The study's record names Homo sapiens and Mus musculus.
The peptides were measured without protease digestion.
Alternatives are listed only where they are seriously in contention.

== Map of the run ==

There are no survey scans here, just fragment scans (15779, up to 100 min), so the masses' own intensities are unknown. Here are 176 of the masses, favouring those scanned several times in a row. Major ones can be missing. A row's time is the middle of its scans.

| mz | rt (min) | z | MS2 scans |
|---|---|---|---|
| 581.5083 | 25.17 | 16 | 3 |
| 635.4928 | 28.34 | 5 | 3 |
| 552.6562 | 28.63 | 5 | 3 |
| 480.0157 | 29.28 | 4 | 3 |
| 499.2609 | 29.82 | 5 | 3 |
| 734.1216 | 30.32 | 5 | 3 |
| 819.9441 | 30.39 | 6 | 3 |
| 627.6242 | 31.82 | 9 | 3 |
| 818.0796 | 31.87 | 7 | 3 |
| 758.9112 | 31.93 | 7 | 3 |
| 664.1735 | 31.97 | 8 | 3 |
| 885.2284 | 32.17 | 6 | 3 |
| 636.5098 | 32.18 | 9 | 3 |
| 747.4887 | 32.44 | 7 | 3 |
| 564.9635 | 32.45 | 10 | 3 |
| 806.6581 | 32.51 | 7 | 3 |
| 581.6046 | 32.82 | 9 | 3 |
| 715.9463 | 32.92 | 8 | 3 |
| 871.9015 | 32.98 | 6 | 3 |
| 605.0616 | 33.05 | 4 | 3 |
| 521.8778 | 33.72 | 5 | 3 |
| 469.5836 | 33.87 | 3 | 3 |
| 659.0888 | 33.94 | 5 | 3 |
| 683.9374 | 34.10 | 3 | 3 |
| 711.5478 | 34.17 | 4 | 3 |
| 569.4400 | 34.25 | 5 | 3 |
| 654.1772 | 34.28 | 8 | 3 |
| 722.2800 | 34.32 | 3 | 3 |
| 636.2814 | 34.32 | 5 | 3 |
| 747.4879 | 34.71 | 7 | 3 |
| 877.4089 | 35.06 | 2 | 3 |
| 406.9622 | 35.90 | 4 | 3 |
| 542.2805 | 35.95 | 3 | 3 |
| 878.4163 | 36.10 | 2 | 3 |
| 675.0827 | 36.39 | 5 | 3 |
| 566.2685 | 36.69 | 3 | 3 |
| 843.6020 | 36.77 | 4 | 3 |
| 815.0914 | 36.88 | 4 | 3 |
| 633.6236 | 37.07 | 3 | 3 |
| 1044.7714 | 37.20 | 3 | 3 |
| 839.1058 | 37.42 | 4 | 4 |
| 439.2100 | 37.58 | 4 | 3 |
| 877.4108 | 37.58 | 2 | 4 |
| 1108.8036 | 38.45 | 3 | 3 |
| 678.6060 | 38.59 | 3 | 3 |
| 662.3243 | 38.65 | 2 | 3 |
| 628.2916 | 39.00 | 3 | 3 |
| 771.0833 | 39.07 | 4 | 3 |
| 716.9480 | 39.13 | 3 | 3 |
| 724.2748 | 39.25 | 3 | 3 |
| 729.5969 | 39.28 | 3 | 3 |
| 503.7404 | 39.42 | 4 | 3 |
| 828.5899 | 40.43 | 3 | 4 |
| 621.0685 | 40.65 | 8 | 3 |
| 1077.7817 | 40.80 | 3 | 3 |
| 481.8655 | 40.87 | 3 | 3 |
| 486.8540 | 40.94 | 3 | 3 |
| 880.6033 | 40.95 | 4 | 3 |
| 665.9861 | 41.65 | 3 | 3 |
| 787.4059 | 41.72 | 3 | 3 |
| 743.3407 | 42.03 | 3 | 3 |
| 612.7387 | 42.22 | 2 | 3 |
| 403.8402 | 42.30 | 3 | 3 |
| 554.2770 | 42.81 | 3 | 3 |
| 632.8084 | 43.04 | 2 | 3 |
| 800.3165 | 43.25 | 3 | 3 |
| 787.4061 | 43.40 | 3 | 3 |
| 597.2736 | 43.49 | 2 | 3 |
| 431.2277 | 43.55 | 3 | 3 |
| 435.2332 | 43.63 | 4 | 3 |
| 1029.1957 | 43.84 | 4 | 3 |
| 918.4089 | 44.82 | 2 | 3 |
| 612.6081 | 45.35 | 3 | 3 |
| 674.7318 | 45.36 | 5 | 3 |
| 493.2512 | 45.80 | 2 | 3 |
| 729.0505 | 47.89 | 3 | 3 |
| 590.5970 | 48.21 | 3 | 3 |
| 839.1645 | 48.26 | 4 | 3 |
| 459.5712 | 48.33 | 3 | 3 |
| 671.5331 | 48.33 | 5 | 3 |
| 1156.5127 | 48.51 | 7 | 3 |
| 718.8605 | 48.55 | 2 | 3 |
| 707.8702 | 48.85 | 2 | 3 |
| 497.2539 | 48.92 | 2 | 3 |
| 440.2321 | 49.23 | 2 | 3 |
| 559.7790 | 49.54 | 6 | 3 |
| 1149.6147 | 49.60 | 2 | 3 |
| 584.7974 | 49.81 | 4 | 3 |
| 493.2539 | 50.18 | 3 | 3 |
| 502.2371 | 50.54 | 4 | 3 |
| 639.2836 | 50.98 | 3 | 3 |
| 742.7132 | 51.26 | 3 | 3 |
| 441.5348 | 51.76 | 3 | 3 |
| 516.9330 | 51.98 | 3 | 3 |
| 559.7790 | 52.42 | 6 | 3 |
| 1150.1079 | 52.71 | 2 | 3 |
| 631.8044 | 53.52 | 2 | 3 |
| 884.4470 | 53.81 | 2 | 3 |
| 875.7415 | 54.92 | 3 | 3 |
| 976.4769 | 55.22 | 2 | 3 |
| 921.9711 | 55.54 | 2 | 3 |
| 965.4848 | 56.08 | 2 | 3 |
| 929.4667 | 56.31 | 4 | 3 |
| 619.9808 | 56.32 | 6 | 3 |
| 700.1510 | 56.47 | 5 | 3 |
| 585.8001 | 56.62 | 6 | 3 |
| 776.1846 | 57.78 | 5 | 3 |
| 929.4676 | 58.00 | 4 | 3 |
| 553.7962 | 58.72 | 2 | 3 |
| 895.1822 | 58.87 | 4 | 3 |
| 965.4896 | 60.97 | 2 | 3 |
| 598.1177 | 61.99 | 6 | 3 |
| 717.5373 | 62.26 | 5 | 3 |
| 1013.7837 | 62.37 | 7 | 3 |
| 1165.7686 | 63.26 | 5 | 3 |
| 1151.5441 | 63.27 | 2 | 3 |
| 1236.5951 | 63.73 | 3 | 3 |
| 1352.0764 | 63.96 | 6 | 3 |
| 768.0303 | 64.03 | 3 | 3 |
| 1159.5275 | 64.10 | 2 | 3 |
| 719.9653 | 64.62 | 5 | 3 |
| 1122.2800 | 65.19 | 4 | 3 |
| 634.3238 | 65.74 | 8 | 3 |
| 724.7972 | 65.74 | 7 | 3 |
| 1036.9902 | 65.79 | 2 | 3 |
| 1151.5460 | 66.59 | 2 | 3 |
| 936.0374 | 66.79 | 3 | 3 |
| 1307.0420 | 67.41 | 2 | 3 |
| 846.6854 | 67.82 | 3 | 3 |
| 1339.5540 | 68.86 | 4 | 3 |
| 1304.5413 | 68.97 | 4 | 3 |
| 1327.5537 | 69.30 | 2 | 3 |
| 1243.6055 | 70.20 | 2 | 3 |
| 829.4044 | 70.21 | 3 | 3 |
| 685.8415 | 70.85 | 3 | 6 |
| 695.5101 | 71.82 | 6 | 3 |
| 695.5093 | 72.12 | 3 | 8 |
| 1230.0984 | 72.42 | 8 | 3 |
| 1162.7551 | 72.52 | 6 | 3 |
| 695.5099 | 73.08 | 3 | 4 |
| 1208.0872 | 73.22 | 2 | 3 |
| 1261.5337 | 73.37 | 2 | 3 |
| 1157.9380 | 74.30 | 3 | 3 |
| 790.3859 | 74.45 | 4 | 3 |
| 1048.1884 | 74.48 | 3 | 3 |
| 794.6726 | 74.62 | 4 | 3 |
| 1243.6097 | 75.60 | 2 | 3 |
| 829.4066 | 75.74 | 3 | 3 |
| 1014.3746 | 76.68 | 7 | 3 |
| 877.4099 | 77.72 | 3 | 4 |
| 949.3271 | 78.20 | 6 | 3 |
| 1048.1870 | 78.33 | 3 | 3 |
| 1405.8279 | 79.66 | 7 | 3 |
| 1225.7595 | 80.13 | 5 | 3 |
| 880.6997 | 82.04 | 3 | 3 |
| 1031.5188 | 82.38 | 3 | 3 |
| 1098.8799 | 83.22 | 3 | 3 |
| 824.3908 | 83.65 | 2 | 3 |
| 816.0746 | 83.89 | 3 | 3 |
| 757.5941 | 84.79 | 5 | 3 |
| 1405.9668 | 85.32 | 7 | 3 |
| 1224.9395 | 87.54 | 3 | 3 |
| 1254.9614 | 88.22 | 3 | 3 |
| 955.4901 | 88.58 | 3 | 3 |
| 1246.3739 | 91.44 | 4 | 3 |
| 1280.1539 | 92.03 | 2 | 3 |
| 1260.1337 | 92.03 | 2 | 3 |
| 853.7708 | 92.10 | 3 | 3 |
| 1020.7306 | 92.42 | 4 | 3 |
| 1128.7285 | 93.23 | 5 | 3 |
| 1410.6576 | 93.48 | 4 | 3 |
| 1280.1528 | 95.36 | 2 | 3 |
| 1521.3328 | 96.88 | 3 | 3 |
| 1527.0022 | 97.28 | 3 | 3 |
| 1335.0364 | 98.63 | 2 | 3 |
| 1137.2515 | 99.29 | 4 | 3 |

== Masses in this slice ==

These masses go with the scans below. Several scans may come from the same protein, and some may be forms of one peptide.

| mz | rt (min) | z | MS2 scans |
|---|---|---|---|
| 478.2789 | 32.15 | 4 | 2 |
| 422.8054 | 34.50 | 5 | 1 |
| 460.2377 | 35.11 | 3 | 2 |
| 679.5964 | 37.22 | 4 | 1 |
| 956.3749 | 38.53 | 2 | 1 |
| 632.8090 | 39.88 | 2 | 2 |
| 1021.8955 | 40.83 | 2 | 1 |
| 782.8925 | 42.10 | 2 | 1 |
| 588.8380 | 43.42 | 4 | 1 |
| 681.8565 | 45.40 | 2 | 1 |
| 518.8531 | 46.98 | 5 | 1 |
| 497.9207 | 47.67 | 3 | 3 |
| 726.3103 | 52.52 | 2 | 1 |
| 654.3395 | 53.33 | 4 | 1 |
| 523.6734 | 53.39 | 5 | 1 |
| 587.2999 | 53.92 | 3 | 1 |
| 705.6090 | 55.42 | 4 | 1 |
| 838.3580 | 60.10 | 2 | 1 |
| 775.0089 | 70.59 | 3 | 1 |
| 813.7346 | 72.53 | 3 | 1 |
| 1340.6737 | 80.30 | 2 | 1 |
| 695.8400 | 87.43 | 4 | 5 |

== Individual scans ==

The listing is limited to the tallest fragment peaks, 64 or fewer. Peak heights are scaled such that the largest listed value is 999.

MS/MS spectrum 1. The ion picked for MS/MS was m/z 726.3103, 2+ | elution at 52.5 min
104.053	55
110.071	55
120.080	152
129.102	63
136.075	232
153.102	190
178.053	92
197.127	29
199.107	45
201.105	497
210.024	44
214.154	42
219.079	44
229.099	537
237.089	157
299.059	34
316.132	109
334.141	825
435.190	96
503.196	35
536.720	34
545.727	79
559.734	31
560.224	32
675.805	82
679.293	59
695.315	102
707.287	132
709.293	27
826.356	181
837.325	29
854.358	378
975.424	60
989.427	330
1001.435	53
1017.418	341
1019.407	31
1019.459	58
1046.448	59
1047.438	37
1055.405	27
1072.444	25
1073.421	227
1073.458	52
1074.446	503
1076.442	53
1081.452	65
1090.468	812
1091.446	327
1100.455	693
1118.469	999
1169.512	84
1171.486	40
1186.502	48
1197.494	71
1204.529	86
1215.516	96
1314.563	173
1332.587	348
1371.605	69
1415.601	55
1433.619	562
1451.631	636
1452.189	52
First choice: C[+57.0215]GERGFFYTPMS
Posterior probability: 99%
From: Insulin-2 (Ins2, P01326, Mus musculus)
Peak identities: 104.05 imm M, 120.08 imm F, 136.08 imm Y, 219.08 y2-H2O, 237.09 y2, 316.13 y3-H2O, 334.14 y3, 435.19 y4, 503.20 b4, 559.73 b9++, 560.22 b5, 679.29 a6, 707.29 b6, 837.33 b7-NH3, 854.36 b7, 989.43 a8, 1017.42 b8, 1090.47 a9, 1100.46 b9-H2O, 1118.47 b9, 1197.49 b10-H2O, 1215.52 b10

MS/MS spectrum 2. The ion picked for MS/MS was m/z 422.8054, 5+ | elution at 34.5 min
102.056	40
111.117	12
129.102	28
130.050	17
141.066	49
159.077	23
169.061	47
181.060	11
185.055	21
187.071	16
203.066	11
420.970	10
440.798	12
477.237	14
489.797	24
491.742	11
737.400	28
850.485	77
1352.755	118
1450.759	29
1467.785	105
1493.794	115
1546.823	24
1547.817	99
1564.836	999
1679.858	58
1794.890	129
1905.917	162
First choice: EGEDDPDRSMKLSFRTRA
Posterior probability: 99%
From: Chromogranin-A (Chga, P26339, Mus musculus)
Peak identities: 102.06 a1, 159.08 a2, 169.06 b2-H2O, 187.07 b2, 489.80 y8++, 737.40 y6, 850.49 y7, 1352.76 y11, 1450.76 y12-NH3, 1467.79 y12, 1546.82 y13-H2O, 1547.82 y13-NH3, 1564.84 y13, 1679.86 y14, 1794.89 y15, 1905.92 y16-H2O

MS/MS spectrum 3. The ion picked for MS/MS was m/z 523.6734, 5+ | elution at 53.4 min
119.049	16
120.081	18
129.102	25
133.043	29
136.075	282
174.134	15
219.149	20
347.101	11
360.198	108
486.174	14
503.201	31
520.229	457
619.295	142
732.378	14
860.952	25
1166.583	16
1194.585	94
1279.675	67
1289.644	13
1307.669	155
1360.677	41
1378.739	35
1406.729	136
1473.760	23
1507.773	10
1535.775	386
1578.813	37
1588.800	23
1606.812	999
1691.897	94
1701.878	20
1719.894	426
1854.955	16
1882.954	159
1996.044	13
First choice: FVKQHLC[+57.0215]GSHLVEALYLVC[+57.0215]GER-[-0.9840]
Posterior probability: 99%
From: Insulin-2 (Ins2, P01326, Mus musculus)
Peak identities: 120.08 imm F, 133.04 imm C(cam), 136.08 imm Y, 174.13 y1, 219.15 a2, 347.10 int C[+57.0215]GE, 360.20 y3, 503.20 y4-NH3, 520.23 y4, 619.30 y5, 732.38 y6, 1166.58 a10, 1194.59 b10, 1279.68 a11, 1289.64 b11-H2O, 1307.67 b11, 1378.74 a12, 1406.73 b12, 1507.77 a13, 1535.78 b13, 1578.81 a14, 1588.80 b14-H2O, 1606.81 b14, 1691.90 a15, 1701.88 y15, 1719.89 b15, 1854.96 a16, 1882.95 b16, 1996.04 b17

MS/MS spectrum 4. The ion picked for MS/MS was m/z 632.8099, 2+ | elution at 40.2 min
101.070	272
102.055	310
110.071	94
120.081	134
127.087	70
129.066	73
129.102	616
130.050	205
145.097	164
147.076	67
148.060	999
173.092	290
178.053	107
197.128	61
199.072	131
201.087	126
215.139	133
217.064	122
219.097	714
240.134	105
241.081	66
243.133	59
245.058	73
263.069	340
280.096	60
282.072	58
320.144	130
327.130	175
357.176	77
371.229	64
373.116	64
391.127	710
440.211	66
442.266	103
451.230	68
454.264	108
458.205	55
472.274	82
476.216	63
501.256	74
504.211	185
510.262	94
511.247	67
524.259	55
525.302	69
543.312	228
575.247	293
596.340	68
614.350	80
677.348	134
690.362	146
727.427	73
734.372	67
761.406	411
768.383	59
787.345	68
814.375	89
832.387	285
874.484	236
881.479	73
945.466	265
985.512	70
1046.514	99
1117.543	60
First choice: M[+15.9949]DQLAKELTAE
Posterior probability: 98%
From: Chromogranin-A (Chga, P26339, Mus musculus)
Peak identities: 101.07 imm Q, 102.06 imm E, 130.05 y1-H2O, 145.10 int TA-CO, 148.06 y1, 173.09 int TA, 197.13 int LT-H2O, 199.07 b2-CH4SO, 201.09 y2-H2O, 215.14 int LT, 219.10 y2, 243.13 int EL, 245.06 b2-H2O, 263.07 b2, 320.14 y3, 327.13 b3-CH4SO, 357.18 int DQL, 371.23 int KEL, 373.12 b3-H2O, 391.13 b3, 440.21 b4-CH4SO, 442.27 int LAKE, 472.27 int KELT, 476.22 a4, 504.21 b4, 511.25 b5-CH4SO, 575.25 b5, 690.36 y6, 761.41 y7, 768.38 b7-CH4SO, 814.38 b7-H2O, 832.39 b7, 874.48 y8, 945.47 b8, 985.51 y9-NH3, 1046.51 b9, 1117.54 b10

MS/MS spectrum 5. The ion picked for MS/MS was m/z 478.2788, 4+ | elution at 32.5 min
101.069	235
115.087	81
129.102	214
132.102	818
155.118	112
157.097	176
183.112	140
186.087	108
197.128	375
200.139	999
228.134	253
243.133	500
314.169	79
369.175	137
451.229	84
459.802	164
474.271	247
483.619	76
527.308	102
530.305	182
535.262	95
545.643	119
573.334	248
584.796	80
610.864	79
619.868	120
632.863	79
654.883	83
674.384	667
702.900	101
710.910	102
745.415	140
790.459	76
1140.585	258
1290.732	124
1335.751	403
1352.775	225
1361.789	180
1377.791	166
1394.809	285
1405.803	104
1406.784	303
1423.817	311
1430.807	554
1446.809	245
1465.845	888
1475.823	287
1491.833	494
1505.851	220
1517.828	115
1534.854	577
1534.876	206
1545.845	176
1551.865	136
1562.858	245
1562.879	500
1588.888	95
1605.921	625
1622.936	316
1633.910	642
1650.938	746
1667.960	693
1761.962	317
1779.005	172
First choice: NIDKAKNLRAKAAANAQL
Posterior probability: 90%
From: Urocortin-3 (Ucn3, Q924A4, Mus musculus)
Peak identities: 101.07 imm Q, 132.10 y1, 200.14 a2, 228.13 b2, 243.13 y2-NH3, 314.17 y3-NH3, 527.31 b9++, 790.46 b15++, 1377.79 b13-NH3, 1394.81 b13, 1465.85 b14, 1562.88 b15-NH3, 1622.94 a16, 1633.91 b16-NH3, 1650.94 b16, 1761.96 b17-NH3, 1779.01 b17

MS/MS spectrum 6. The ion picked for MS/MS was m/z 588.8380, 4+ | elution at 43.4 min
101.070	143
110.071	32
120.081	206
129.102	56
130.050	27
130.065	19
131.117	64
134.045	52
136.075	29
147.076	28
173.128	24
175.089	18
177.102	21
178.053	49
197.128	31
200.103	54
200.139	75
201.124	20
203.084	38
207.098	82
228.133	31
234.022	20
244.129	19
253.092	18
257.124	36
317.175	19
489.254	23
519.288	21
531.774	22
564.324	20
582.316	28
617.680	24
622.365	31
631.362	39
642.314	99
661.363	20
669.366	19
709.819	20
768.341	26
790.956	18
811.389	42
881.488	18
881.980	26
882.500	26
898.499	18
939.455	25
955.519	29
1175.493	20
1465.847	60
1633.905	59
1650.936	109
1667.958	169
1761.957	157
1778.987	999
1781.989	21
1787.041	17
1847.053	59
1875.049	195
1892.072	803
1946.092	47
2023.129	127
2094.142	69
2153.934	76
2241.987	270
Against scan 5, the neutral mass is about 442.24 Da heavier. Recurring here: that scan's b2, b14, b16 and b17.
First choice: NIDKAKNLRAKAAANAQLMAQI-[-0.9840]
Posterior probability: 90%
From: Urocortin-3 (Ucn3, Q924A4, Mus musculus)
Peak identities: 101.07 imm Q, 131.12 y1, 175.09 int MA-CO, 200.10 int AQ, 200.14 a2, 203.08 int MA, 228.13 b2, 244.13 int DK, 257.12 int AAN, 631.36 b18+++, 881.49 b17-NH3++, 1465.85 b14, 1633.91 b16-NH3, 1650.94 b16, 1761.96 b17-NH3, 1778.99 b17, 1875.05 b18-NH3, 1892.07 b18, 2023.13 b19, 2094.14 b20

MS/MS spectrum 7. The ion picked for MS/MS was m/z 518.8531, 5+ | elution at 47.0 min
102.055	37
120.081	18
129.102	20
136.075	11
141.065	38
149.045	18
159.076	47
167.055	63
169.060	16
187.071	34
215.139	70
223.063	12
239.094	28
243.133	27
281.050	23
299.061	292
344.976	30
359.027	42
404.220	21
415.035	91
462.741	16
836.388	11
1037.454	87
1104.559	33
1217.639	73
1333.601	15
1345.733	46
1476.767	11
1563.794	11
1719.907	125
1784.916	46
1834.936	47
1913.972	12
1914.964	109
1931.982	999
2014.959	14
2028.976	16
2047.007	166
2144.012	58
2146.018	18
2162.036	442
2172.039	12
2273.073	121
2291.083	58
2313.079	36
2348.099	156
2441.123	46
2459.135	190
First choice: LEGEDDPDRSMKLSFRTRAYGF
Posterior probability: 99%
From: Chromogranin-A (Chga, P26339, Mus musculus)
Peak identities: 102.06 imm E, 120.08 imm F, 136.08 imm Y, 159.08 int EG-CO, 169.06 int EG-H2O, 187.07 int EG, 215.14 a2, 243.13 b2, 1104.56 y9, 1217.64 y10, 1345.73 y11, 1476.77 y12, 1563.79 y13, 1719.91 y14, 1834.94 y15, 1913.97 y16-H2O, 1914.96 y16-NH3, 1931.98 y16, 2047.01 y17, 2144.01 y18-H2O, 2162.04 y18, 2273.07 y19-H2O, 2291.08 y19, 2348.10 y20, 2459.14 y21-H2O

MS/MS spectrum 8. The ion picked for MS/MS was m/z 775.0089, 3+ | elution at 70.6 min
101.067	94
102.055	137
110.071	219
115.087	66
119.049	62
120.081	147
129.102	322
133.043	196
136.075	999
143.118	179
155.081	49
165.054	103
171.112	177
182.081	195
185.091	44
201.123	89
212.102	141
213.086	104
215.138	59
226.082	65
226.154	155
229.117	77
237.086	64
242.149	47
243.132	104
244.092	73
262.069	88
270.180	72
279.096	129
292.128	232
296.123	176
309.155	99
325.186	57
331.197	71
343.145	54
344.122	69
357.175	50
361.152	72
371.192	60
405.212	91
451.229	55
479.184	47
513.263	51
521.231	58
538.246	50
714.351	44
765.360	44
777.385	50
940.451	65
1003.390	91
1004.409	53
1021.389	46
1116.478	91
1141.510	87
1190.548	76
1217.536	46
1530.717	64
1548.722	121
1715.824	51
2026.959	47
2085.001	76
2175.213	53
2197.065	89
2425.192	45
First choice: GIVDQC[+57.0215]C[+57.0215]TSIC[+57.0215]SLYQLENY
Posterior probability: 90%
From: Insulin-2 (Ins2, P01326, Mus musculus) (or a close relative)
Peak identities: 102.06 imm E, 133.04 imm C(cam), 136.08 imm Y, 143.12 a2, 171.11 b2, 182.08 y1, 270.18 b3, 279.10 y2-NH3, 296.12 y2, 357.18 int LEN, 361.15 int SIC[+57.0215], 371.19 int QLE, 405.21 int LYQ, 513.26 b5, 521.23 y4-NH3, 538.25 y4, 1003.39 b9-H2O, 1021.39 b9, 1116.48 b10-H2O

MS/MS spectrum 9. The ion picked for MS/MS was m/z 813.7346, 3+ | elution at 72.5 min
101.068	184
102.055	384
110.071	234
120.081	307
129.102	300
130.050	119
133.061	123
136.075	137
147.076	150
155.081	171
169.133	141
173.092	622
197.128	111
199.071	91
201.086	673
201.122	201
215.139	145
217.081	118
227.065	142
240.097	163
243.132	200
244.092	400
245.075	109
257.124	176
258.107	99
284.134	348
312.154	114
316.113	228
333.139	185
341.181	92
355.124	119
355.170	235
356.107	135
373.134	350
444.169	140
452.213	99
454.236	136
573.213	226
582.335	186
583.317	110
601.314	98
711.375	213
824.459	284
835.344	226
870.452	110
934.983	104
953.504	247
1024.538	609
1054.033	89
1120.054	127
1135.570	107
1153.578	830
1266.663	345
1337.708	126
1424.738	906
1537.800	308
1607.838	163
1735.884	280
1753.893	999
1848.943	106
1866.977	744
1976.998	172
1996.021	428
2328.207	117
First choice: AEDQELESLSAIEAELEKVAHQ
Posterior probability: 99%
From: Chromogranin-A (Chga, P26339, Mus musculus)
Peak identities: 102.06 imm E, 110.07 imm H, 130.05 y1-NH3, 147.08 y1, 173.09 a2, 199.07 int ES-H2O, 201.09 b2, 201.12 int SL, 215.14 int EL-CO, 217.08 int ES, 227.07 int ED-H2O, 240.10 int QE-H2O, 243.13 int EL, 244.09 int DQ, 245.08 int ED, 258.11 int QE, 284.13 y2, 316.11 b3, 355.12 int EDQ-H2O, 355.17 y3, 373.13 int EDQ, 444.17 b4, 454.24 y4, 573.21 b5, 582.34 y5, 711.38 y6, 824.46 y7, 953.50 y8, 1024.54 y9, 1054.03 y19-NH3++, 1120.05 y20++, 1135.57 y10-H2O, 1153.58 y10, 1266.66 y11, 1337.71 y12, 1424.74 y13, 1537.80 y14, 1607.84 y15-NH3, 1735.88 y16-H2O, 1753.89 y16, 1848.94 y17-H2O, 1866.98 y17, 1996.02 y18

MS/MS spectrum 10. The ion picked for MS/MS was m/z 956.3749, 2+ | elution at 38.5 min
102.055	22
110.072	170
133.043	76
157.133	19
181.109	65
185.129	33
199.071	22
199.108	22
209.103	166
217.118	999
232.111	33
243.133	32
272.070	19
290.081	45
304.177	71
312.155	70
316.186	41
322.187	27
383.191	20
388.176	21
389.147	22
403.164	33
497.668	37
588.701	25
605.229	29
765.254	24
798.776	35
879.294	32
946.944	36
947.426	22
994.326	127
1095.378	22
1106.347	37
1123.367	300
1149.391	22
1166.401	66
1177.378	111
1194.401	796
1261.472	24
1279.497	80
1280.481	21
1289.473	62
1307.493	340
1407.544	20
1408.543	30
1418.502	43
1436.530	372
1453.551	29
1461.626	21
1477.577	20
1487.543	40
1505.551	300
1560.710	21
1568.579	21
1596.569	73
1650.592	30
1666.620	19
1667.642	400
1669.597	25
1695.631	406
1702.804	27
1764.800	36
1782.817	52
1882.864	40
First choice: RC[+57.0215]AGC[+57.0215]C[+57.0215]NDEALEC[+57.0215]VPT
Posterior probability: 99%
From: Vascular endothelial growth factor A, long form (Vegfa, Q00731, Mus musculus)
Peak identities: 102.06 y1-H2O, 133.04 imm C(cam), 157.13 int AL-CO, 185.13 int AL, 199.11 y2-H2O, 217.12 y2, 243.13 int LE, 272.07 int EC[+57.0215]-H2O, 290.08 int EC[+57.0215], 316.19 y3, 388.18 b3, 389.15 int EC[+57.0215]V, 403.16 int LEC[+57.0215], 497.67 b8++, 588.70 b10-H2O++, 605.23 b5, 765.25 b6, 798.78 b13++, 879.29 b7, 994.33 b8, 1095.38 a9, 1106.35 b9-NH3, 1123.37 b9, 1177.38 b10-NH3, 1194.40 b10, 1279.50 a11, 1289.47 b11-H2O, 1307.49 b11, 1408.54 a12, 1436.53 b12, 1596.57 b13, 1667.64 a14, 1695.63 b14

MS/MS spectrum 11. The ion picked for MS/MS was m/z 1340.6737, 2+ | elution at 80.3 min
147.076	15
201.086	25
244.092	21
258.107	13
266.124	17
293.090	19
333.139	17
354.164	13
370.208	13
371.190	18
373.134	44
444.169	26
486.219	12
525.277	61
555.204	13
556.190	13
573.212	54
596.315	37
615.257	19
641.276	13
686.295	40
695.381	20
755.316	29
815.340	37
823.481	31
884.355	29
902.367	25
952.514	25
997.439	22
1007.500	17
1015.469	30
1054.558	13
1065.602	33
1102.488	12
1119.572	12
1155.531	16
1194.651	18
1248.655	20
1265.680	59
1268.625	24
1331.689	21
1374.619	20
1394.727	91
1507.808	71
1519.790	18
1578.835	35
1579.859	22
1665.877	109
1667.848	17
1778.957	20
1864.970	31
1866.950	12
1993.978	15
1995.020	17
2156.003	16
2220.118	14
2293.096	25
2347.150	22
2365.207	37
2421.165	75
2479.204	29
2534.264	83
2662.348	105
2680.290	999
Against scan 9, this peptide measures about 241.15 Da heavier. Shared peaks include scan 9's b2, b4, b5 and y1. Moved by the same mass: scan 9's y2 to 525.28 (y4 here), y3 to 596.32 (y5 here), y4 to 695.38 (y6 here), y5 to 823.48 (y7 here), y6 to 952.51 (y8 here).
First choice: AEDQELESLSAIEAELEKVAHQLQ
Posterior probability: 99%
From: Chromogranin-A (Chga, P26339, Mus musculus)
Peak identities: 147.08 y1, 201.09 b2, 244.09 int DQ, 258.11 int QE, 266.12 int HQ, 370.21 y3-H2O, 371.19 y3-NH3, 373.13 int EDQ, 444.17 b4, 486.22 int DQEL, 525.28 y4, 555.20 b5-H2O, 556.19 b5-NH3, 573.21 b5, 596.32 y5, 686.30 b6, 695.38 y6, 815.34 b7, 823.48 y7, 884.36 b8-H2O, 902.37 b8, 952.51 y8, 997.44 b9-H2O, 1015.47 b9, 1054.56 y19++, 1065.60 y9, 1102.49 b10, 1155.53 b11-H2O, 1194.65 y10, 1248.66 y11-NH3, 1265.68 y11, 1394.73 y12, 1507.81 y13, 1578.84 y14, 1665.88 y15, 1778.96 y16, 1995.02 y18, 2220.12 y20-NH3, 2293.10 b21, 2365.21 y21, 2421.17 b22, 2534.26 b23

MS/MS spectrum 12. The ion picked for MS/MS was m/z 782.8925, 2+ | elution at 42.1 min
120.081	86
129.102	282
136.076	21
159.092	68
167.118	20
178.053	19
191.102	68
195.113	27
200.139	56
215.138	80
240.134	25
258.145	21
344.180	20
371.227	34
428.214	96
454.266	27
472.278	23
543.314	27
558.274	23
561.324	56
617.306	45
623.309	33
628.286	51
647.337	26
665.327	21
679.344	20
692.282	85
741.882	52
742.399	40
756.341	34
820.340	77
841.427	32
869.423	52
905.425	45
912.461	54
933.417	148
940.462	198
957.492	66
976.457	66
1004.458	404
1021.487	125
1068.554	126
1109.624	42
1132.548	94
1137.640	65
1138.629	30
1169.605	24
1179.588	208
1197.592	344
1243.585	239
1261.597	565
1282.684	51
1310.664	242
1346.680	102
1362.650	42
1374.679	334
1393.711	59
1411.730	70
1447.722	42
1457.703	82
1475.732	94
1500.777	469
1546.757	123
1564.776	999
First choice: WSRM[+15.9949]DQLAKELTA
Posterior probability: 95%
From: Chromogranin-A (Chga, P26339, Mus musculus)
Peak identities: 159.09 imm W, 191.10 y2, 344.18 int ELT, 371.23 int KEL, 428.21 int DQLA, 472.28 int KELT, 543.31 y5-H2O, 558.27 b9-NH3++, 561.32 y5, 628.29 b5-CH4SO, 692.28 b5, 756.34 b6-CH4SO, 820.34 b6, 869.42 b7-CH4SO, 905.43 a7, 933.42 b7, 940.46 b8-CH4SO, 1004.46 b8, 1068.55 b9-CH4SO, 1132.55 b9, 1197.59 b10-CH4SO, 1243.59 b10-H2O, 1261.60 b10, 1346.68 a11, 1374.68 b11, 1411.73 b12-CH4SO, 1457.70 b12-H2O, 1475.73 b12, 1564.78 precursor

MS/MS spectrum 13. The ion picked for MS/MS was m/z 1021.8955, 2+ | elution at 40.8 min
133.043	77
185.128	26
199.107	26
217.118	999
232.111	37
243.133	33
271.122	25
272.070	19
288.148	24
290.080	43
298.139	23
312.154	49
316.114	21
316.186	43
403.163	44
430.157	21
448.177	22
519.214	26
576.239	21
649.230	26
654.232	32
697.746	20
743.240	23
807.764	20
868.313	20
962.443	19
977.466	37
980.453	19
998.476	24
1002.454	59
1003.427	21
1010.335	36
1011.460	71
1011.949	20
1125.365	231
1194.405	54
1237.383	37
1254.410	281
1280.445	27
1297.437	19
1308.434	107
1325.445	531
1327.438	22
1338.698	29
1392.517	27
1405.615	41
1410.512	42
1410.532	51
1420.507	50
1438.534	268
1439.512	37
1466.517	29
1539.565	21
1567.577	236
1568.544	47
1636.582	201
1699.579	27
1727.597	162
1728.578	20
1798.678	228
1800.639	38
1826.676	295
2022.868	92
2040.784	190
Compared with scan 10, the neutral mass is about 131.04 Da heavier. The peaks in common include that scan's y2 and y3. Moved by the same mass: that scan's b3 to 519.21 (b4 here), b7 to 1010.34 (b8 here), b8 to 1125.37 (b9 here), b9 to 1254.41 (b10 here), b10 to 1325.45 (b11 here).
First choice: MRC[+57.0215]AGC[+57.0215]C[+57.0215]NDEALEC[+57.0215]VPT
Posterior probability: 99%
From: Vascular endothelial growth factor A, long form (Vegfa, Q00731, Mus musculus)
Peak identities: 133.04 imm C(cam), 185.13 int AL, 199.11 y2-H2O, 217.12 y2, 243.13 int LE, 271.12 b2-NH3, 272.07 int EC[+57.0215]-H2O, 288.15 b2, 290.08 int EC[+57.0215], 316.11 int DEA, 316.19 y3, 403.16 int LEC[+57.0215], 430.16 int NDEA, 448.18 b3, 519.21 b4, 576.24 b5, 1010.34 b8, 1125.37 b9, 1237.38 b10-NH3, 1254.41 b10, 1308.43 b11-NH3, 1325.45 b11, 1410.53 a12, 1420.51 b12-H2O, 1438.53 b12, 1567.58 b13, 1727.60 b14, 1798.68 a15, 1826.68 b15

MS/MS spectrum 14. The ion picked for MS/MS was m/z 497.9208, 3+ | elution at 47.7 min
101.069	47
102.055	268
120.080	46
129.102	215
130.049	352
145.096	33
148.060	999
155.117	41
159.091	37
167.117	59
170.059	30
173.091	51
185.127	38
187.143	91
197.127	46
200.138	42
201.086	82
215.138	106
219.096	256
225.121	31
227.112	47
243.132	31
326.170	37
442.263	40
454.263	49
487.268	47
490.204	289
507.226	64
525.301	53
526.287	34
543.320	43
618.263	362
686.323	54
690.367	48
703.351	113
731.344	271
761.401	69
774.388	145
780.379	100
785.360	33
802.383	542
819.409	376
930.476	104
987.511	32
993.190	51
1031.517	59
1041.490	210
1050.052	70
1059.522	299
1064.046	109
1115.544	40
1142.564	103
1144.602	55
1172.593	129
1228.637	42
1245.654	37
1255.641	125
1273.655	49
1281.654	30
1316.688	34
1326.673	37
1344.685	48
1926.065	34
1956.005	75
Compared with scan 4, the neutral mass is about 227.14 Da heavier. Shared peaks include scan 4's y1, y2, y6 and y7. Moved by the same mass: that scan's b2 to 490.20 (b4 here), b3 to 618.26 (b5 here), b4 to 731.34 (b6 here), b5 to 802.38 (b7 here), b7 to 1059.52 (b9 here).
First choice: SRMDQLAKELTAE
Posterior probability: 99%
From: Chromogranin-A (Chga, P26339, Mus musculus)
Peak identities: 101.07 imm Q, 102.06 imm E, 130.05 y1-H2O, 145.10 int TA-CO, 148.06 y1, 173.09 int TA, 185.13 int LA, 187.14 int LT-CO, 197.13 int LT-H2O, 200.14 int AK, 201.09 y2-H2O, 215.14 int LT, 219.10 y2, 225.12 int EL-H2O, 227.11 b2-NH3, 243.13 int EL, 442.26 int LAKE, 490.20 b4, 618.26 b5, 690.37 y6, 703.35 a6, 731.34 b6, 761.40 y7, 774.39 a7, 785.36 b7-NH3, 802.38 b7, 930.48 b8, 1059.52 b9, 1144.60 a10, 1172.59 b10, 1245.65 a11, 1255.64 b11-H2O, 1273.66 b11, 1316.69 a12, 1326.67 b12-H2O, 1344.69 b12

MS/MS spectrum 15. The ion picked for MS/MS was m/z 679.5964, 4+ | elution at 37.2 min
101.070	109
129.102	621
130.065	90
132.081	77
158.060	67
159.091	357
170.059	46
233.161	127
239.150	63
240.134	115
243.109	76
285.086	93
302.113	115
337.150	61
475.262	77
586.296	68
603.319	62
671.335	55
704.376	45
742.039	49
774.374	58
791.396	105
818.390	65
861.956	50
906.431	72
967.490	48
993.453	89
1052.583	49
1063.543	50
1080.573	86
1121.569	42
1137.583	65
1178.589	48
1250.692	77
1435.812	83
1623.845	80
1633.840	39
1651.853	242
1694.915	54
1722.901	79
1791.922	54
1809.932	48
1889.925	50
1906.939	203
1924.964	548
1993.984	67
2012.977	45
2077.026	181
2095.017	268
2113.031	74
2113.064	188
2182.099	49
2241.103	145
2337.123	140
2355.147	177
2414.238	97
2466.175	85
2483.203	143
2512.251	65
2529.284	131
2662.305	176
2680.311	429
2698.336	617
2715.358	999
First choice: WDMKLRHLGLGKTDASDSTQNQKS-[-0.9840]
Posterior probability: 99%
From: Secreted frizzled-related protein 3 (Frzb, P97401, Mus musculus)
Peak identities: 101.07 imm Q, 159.09 imm W, 233.16 y2, 243.11 int QN, 302.11 b2, 475.26 y4, 586.30 y5-NH3, 603.32 y5, 671.34 b18+++, 704.38 y6, 774.37 y7-NH3, 791.40 y7, 818.39 y16++, 861.96 b15++, 906.43 y8, 967.49 b7, 993.45 y9, 1052.58 a8, 1063.54 b8-NH3, 1080.57 b8, 1137.58 b9, 1250.69 b10, 1435.81 b12, 1633.84 b14-H2O, 1651.85 b14, 1694.92 a15, 1722.90 b15, 1791.92 b16-H2O, 1809.93 b16, 1906.94 b17-H2O, 1924.96 b17, 1993.98 b18-H2O, 2095.02 b19-H2O, 2113.06 b19, 2241.10 b20, 2337.12 b21-H2O, 2355.15 b21, 2414.24 y22, 2466.18 b22-NH3, 2483.20 b22, 2512.25 y23-NH3, 2529.28 y23, 2715.36 precursor

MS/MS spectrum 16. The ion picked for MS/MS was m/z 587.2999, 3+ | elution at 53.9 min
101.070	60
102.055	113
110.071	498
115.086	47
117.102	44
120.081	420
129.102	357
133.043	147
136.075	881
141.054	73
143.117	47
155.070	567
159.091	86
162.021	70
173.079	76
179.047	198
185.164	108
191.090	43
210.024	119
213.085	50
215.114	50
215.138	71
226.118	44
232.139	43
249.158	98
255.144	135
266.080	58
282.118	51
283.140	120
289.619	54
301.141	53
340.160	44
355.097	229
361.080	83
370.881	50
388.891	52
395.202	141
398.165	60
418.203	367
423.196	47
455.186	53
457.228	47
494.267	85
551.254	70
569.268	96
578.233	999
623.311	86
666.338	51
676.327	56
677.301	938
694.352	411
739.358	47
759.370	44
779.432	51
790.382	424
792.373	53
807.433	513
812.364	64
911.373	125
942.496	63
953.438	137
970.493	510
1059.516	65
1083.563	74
First choice: GSHLVEALYLVC[+57.0215]GERG
Posterior probability: 99%
From: Insulin-2 (Ins2, P01326, Mus musculus) (or a close relative)
Peak identities: 102.06 imm E, 110.07 imm H, 133.04 imm C(cam), 136.08 imm Y, 215.11 y2-NH3, 232.14 y2, 282.12 b3, 289.62 y5++, 395.20 b4, 418.20 y4, 494.27 b5, 578.23 y5, 623.31 b6, 676.33 b7-H2O, 677.30 y6, 694.35 b7, 779.43 a8, 790.38 y7, 807.43 b8, 942.50 a9, 953.44 y8, 970.49 b9, 1083.56 b10

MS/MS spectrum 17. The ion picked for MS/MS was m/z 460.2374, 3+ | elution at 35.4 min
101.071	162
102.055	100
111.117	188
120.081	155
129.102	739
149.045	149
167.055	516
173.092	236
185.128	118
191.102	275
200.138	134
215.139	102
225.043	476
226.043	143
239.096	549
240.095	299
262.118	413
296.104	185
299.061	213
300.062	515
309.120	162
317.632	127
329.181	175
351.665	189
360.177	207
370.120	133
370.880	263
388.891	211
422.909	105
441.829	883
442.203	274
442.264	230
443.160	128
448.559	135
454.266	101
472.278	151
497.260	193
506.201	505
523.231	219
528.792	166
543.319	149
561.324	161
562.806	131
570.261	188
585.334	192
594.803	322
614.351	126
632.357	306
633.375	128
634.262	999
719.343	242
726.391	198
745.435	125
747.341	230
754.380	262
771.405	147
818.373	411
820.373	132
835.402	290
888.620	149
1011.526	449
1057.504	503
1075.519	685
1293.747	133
Against scan 12, the neutral mass is about 186.08 Da lighter. Recurring here: that scan's y2 and y5. Moved by the same mass: scan 12's b5 to 506.20 (b4 here), b6 to 634.26 (b5 here), b7 to 747.34 (b6 here), b8 to 818.37 (b7 here), b10 to 1075.52 (b9 here).
First choice: SRM[+15.9949]DQLAKELTA
Posterior probability: 99%
From: Chromogranin-A (Chga, P26339, Mus musculus)
Peak identities: 101.07 imm Q, 102.06 imm E, 173.09 y2-H2O, 191.10 y2, 309.12 b5-NH3++, 317.63 b5++, 329.18 int AKE, 442.20 b4-CH4SO, 442.26 int LAKE, 472.28 int KELT, 506.20 b4, 543.32 y5-H2O, 561.32 y5, 570.26 b5-CH4SO, 594.80 b10++, 614.35 y6-H2O, 632.36 y6, 634.26 b5, 719.34 a6, 745.44 y7, 747.34 b6, 754.38 b7-CH4SO, 818.37 b7, 1057.50 b9-H2O, 1075.52 b9

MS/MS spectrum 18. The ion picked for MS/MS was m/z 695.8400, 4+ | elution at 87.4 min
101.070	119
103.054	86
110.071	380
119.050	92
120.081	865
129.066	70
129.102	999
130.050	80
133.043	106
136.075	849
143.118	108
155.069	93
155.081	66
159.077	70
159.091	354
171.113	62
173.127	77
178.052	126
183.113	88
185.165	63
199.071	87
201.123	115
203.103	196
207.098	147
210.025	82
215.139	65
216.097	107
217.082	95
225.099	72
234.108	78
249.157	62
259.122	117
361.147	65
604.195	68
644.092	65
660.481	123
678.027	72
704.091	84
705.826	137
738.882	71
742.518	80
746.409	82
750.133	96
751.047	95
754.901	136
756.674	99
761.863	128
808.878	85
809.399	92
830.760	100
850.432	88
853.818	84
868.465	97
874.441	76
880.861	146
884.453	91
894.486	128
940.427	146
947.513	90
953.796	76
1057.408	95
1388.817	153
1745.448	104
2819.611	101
First choice: no peptide assigned

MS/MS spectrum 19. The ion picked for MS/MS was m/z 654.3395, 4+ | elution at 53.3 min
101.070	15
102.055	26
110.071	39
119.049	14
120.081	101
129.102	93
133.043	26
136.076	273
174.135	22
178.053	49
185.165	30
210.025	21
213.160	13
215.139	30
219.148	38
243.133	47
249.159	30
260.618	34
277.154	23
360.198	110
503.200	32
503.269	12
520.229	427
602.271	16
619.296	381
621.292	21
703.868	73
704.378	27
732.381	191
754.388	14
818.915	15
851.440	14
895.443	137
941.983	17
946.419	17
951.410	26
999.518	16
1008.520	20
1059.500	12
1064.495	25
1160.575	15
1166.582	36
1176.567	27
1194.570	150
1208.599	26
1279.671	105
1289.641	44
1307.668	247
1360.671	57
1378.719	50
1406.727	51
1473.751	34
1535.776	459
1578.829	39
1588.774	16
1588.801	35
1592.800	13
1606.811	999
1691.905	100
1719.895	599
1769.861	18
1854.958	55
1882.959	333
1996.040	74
The same neutral mass as scan 3, at another charge and at about the same time. The peaks in common include that scan's b15, b16, b17, y1, y3, y4, y5 and y6.
First choice: FVKQHLC[+57.0215]GSHLVEALYLVC[+57.0215]GER-[-0.9840]
Posterior probability: 99%
From: Insulin-2 (Ins2, P01326, Mus musculus)
Peak identities: 101.07 imm Q, 102.06 imm E, 110.07 imm H, 120.08 imm F, 133.04 imm C(cam), 136.08 imm Y, 174.14 y1, 185.17 int LV-CO, 213.16 int LV, 219.15 a2, 249.16 int LY-CO, 260.62 y4++, 277.15 int LY, 360.20 y3, 503.20 y4-NH3, 520.23 y4, 602.27 y5-NH3, 619.30 y5, 703.87 b12++, 732.38 y6, 851.44 y15++, 895.44 y7, 941.98 b16++, 1008.52 y8, 1166.58 a10, 1176.57 b10-H2O, 1194.57 b10, 1208.60 y10, 1279.67 a11, 1307.67 b11, 1406.73 b12, 1535.78 b13, 1588.80 b14-H2O, 1606.81 b14, 1691.91 a15, 1719.90 b15, 1854.96 a16, 1882.96 b16, 1996.04 b17

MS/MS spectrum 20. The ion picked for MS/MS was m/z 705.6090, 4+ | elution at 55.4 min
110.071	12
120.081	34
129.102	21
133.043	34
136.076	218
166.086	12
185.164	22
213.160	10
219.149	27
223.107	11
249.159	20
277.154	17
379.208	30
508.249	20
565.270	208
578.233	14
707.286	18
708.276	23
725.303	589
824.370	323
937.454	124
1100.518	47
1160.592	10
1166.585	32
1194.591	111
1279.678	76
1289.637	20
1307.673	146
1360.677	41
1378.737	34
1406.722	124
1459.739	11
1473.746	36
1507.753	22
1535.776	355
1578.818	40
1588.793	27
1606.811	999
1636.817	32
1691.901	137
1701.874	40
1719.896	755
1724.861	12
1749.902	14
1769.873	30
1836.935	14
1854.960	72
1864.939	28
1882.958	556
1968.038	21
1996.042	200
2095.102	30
Compared with scan 3, the neutral mass is about 205.08 Da heavier. Shared peaks include scan 3's b10, b11, b12, b13, b14, b15, b16 and b17. Moved by the same mass: that scan's y1 to 379.21 (y3 here), y3 to 565.27 (y5 here), y4 to 725.30 (y6 here), y5 to 824.37 (y7 here), y6 to 937.45 (y8 here).
First choice: FVKQHLC[+57.0215]GSHLVEALYLVC[+57.0215]GERGF
Posterior probability: 99%
From: Insulin-2 (Ins2, P01326, Mus musculus)
Peak identities: 110.07 imm H, 120.08 imm F, 133.04 imm C(cam), 136.08 imm Y, 166.09 y1, 185.16 int LV-CO, 213.16 int LV, 219.15 a2, 223.11 y2, 249.16 int LY-CO, 277.15 int LY, 379.21 y3, 508.25 y4, 565.27 y5, 707.29 y6-H2O, 708.28 y6-NH3, 725.30 y6, 824.37 y7, 937.45 y8, 1100.52 y9, 1166.59 a10, 1194.59 b10, 1307.67 b11, 1378.74 a12, 1406.72 b12, 1535.78 b13, 1578.82 a14, 1588.79 b14-H2O, 1606.81 b14, 1691.90 a15, 1701.87 b15-H2O, 1719.90 b15, 1854.96 a16, 1864.94 b16-H2O, 1882.96 b16, 1968.04 a17, 1996.04 b17, 2095.10 b18

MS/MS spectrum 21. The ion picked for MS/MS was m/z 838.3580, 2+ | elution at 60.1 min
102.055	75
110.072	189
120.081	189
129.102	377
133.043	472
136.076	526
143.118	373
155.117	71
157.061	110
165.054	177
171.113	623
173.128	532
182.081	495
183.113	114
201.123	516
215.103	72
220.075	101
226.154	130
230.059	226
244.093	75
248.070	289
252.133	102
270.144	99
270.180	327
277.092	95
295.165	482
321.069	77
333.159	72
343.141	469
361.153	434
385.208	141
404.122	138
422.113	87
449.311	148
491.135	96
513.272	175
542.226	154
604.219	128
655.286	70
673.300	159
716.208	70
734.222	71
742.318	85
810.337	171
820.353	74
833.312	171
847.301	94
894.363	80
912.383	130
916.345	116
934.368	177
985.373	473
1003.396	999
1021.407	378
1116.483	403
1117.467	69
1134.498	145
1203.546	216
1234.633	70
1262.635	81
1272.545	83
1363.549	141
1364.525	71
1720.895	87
Compared with scan 8, this peptide measures about 647.30 Da lighter. The peaks in common include that scan's b2, b3, b5, b9 and y1.
First choice: GIVDQC[+57.0215]C[+57.0215]TSIC[+57.0215]SLY
Posterior probability: 99%
From: Insulin-2 (Ins2, P01326, Mus musculus) (or a close relative)
Peak identities: 133.04 imm C(cam), 136.08 imm Y, 143.12 a2, 171.11 b2, 173.13 int SI-CO, 182.08 y1, 183.11 int SI-H2O, 201.12 int SI, 215.10 int VD, 220.08 int C[+57.0215]S-CO, 230.06 int C[+57.0215]S-H2O, 244.09 int DQ, 248.07 int C[+57.0215]S, 270.18 b3, 295.17 y2, 321.07 int C[+57.0215]C[+57.0215], 343.14 int SIC[+57.0215]-H2O, 361.15 int SIC[+57.0215], 385.21 b4, 404.12 int DQC[+57.0215], 422.11 int C[+57.0215]C[+57.0215]T, 513.27 b5, 542.23 y4, 655.29 b6-H2O, 673.30 b6, 833.31 b7, 934.37 b8, 1003.40 b9-H2O, 1021.41 b9, 1116.48 b10-H2O, 1117.47 b10-NH3, 1134.50 b10, 1363.55 b12-H2O, 1364.53 b12-NH3

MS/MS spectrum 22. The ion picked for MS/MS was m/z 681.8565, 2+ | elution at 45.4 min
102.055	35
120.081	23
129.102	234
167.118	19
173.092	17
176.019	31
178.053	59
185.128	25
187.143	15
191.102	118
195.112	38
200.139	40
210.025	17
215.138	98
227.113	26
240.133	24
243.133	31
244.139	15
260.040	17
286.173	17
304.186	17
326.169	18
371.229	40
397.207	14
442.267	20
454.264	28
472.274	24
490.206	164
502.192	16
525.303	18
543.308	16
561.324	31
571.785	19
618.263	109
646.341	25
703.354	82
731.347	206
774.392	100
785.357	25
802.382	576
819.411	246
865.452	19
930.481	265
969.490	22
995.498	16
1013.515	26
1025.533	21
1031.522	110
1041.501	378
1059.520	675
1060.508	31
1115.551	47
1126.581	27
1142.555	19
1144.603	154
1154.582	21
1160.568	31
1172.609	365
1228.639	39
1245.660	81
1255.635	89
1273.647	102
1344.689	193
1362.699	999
Relative to scan 17, the neutral mass is about 15.99 Da lighter. The peaks in common include scan 17's y2 and y5. Shifted by that mass: scan 17's b4 to 490.21, b5 to 618.26, b6 to 731.35, b7 to 802.38, b9 to 1059.52.
First choice: SRMDQLAKELTA
Posterior probability: 99%
From: Chromogranin-A (Chga, P26339, Mus musculus)
Peak identities: 102.06 imm E, 173.09 y2-H2O, 185.13 int LA, 187.14 int LT-CO, 191.10 y2, 200.14 int AK, 215.14 int LT, 227.11 b2-NH3, 243.13 int EL, 244.14 b2, 286.17 y3-H2O, 304.19 y3, 371.23 int KEL, 442.27 int LAKE, 472.27 int KELT, 490.21 b4, 543.31 y5-H2O, 561.32 y5, 618.26 b5, 703.35 a6, 731.35 b6, 774.39 a7, 785.36 b7-NH3, 802.38 b7, 930.48 b8, 1031.52 a9, 1041.50 b9-H2O, 1059.52 b9, 1144.60 a10, 1154.58 b10-H2O, 1172.61 b10, 1245.66 a11, 1255.64 b11-H2O, 1273.65 b11, 1362.70 precursor

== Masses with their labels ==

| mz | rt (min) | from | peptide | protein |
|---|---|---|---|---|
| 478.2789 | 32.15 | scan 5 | NIDKAKNLRAKAAANAQL | Ucn3 |
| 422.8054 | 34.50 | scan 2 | EGEDDPDRSMKLSFRTRA | Chga |
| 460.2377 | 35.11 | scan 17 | SRM[+15.9949]DQLAKELTA | Chga |
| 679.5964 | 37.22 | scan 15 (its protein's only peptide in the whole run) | WDMKLRHLGLGKTDASDSTQNQKS-[-0.9840] | Frzb (rests on one peptide) |
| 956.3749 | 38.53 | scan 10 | RC[+57.0215]AGC[+57.0215]C[+57.0215]NDEALEC[+57.0215]VPT | Vegfa |
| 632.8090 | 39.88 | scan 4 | M[+15.9949]DQLAKELTAE | Chga |
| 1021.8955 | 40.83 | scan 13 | MRC[+57.0215]AGC[+57.0215]C[+57.0215]NDEALEC[+57.0215]VPT | Vegfa |
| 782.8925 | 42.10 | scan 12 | WSRM[+15.9949]DQLAKELTA | Chga |
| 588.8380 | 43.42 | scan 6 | NIDKAKNLRAKAAANAQLMAQI-[-0.9840] | Ucn3 |
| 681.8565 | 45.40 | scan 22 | SRMDQLAKELTA | Chga |
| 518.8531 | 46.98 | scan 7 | LEGEDDPDRSMKLSFRTRAYGF | Chga |
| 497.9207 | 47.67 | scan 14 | SRMDQLAKELTAE | Chga |
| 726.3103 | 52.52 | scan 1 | C[+57.0215]GERGFFYTPMS | Ins2 |
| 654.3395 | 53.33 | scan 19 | FVKQHLC[+57.0215]GSHLVEALYLVC[+57.0215]GER-[-0.9840] | Ins2 |
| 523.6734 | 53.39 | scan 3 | FVKQHLC[+57.0215]GSHLVEALYLVC[+57.0215]GER-[-0.9840] | Ins2 |
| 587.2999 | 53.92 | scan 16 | GSHLVEALYLVC[+57.0215]GERG | Ins2 (or a close relative) |
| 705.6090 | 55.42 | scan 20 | FVKQHLC[+57.0215]GSHLVEALYLVC[+57.0215]GERGF | Ins2 |
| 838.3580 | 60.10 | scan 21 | GIVDQC[+57.0215]C[+57.0215]TSIC[+57.0215]SLY | Ins2 (or a close relative) |
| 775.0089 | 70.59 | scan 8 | GIVDQC[+57.0215]C[+57.0215]TSIC[+57.0215]SLYQLENY | Ins2 (or a close relative) |
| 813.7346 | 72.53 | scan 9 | AEDQELESLSAIEAELEKVAHQ | Chga |
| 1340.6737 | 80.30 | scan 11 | AEDQELESLSAIEAELEKVAHQLQ | Chga |
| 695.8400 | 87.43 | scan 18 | not assigned | - |

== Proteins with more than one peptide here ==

- Scans 1, 3, 8, 16, 19, 20 and 21: 6 peptides of Insulin-2 (Ins2, P01326, Mus musculus). These scans cover residues 25-54 and 90-108 of its 110 residues. 3 of the peptides could also come from a close relative.
- Scans 2, 4, 7, 9, 11, 12, 14, 17 and 22: 8 peptides of Chromogranin-A (Chga, P26339, Mus musculus). These scans cover residues 358-371, 374-395 and 435-458 of its 463 residues.
- Scans 5 and 6: 2 peptides of Urocortin-3 (Ucn3, Q924A4, Mus musculus). These scans cover residues 139-160 of its 164 residues.
- Scans 10 and 13: 2 peptides of Vascular endothelial growth factor A, long form (Vegfa, Q00731, Mus musculus). These scans cover residues 258-274 of its 392 residues.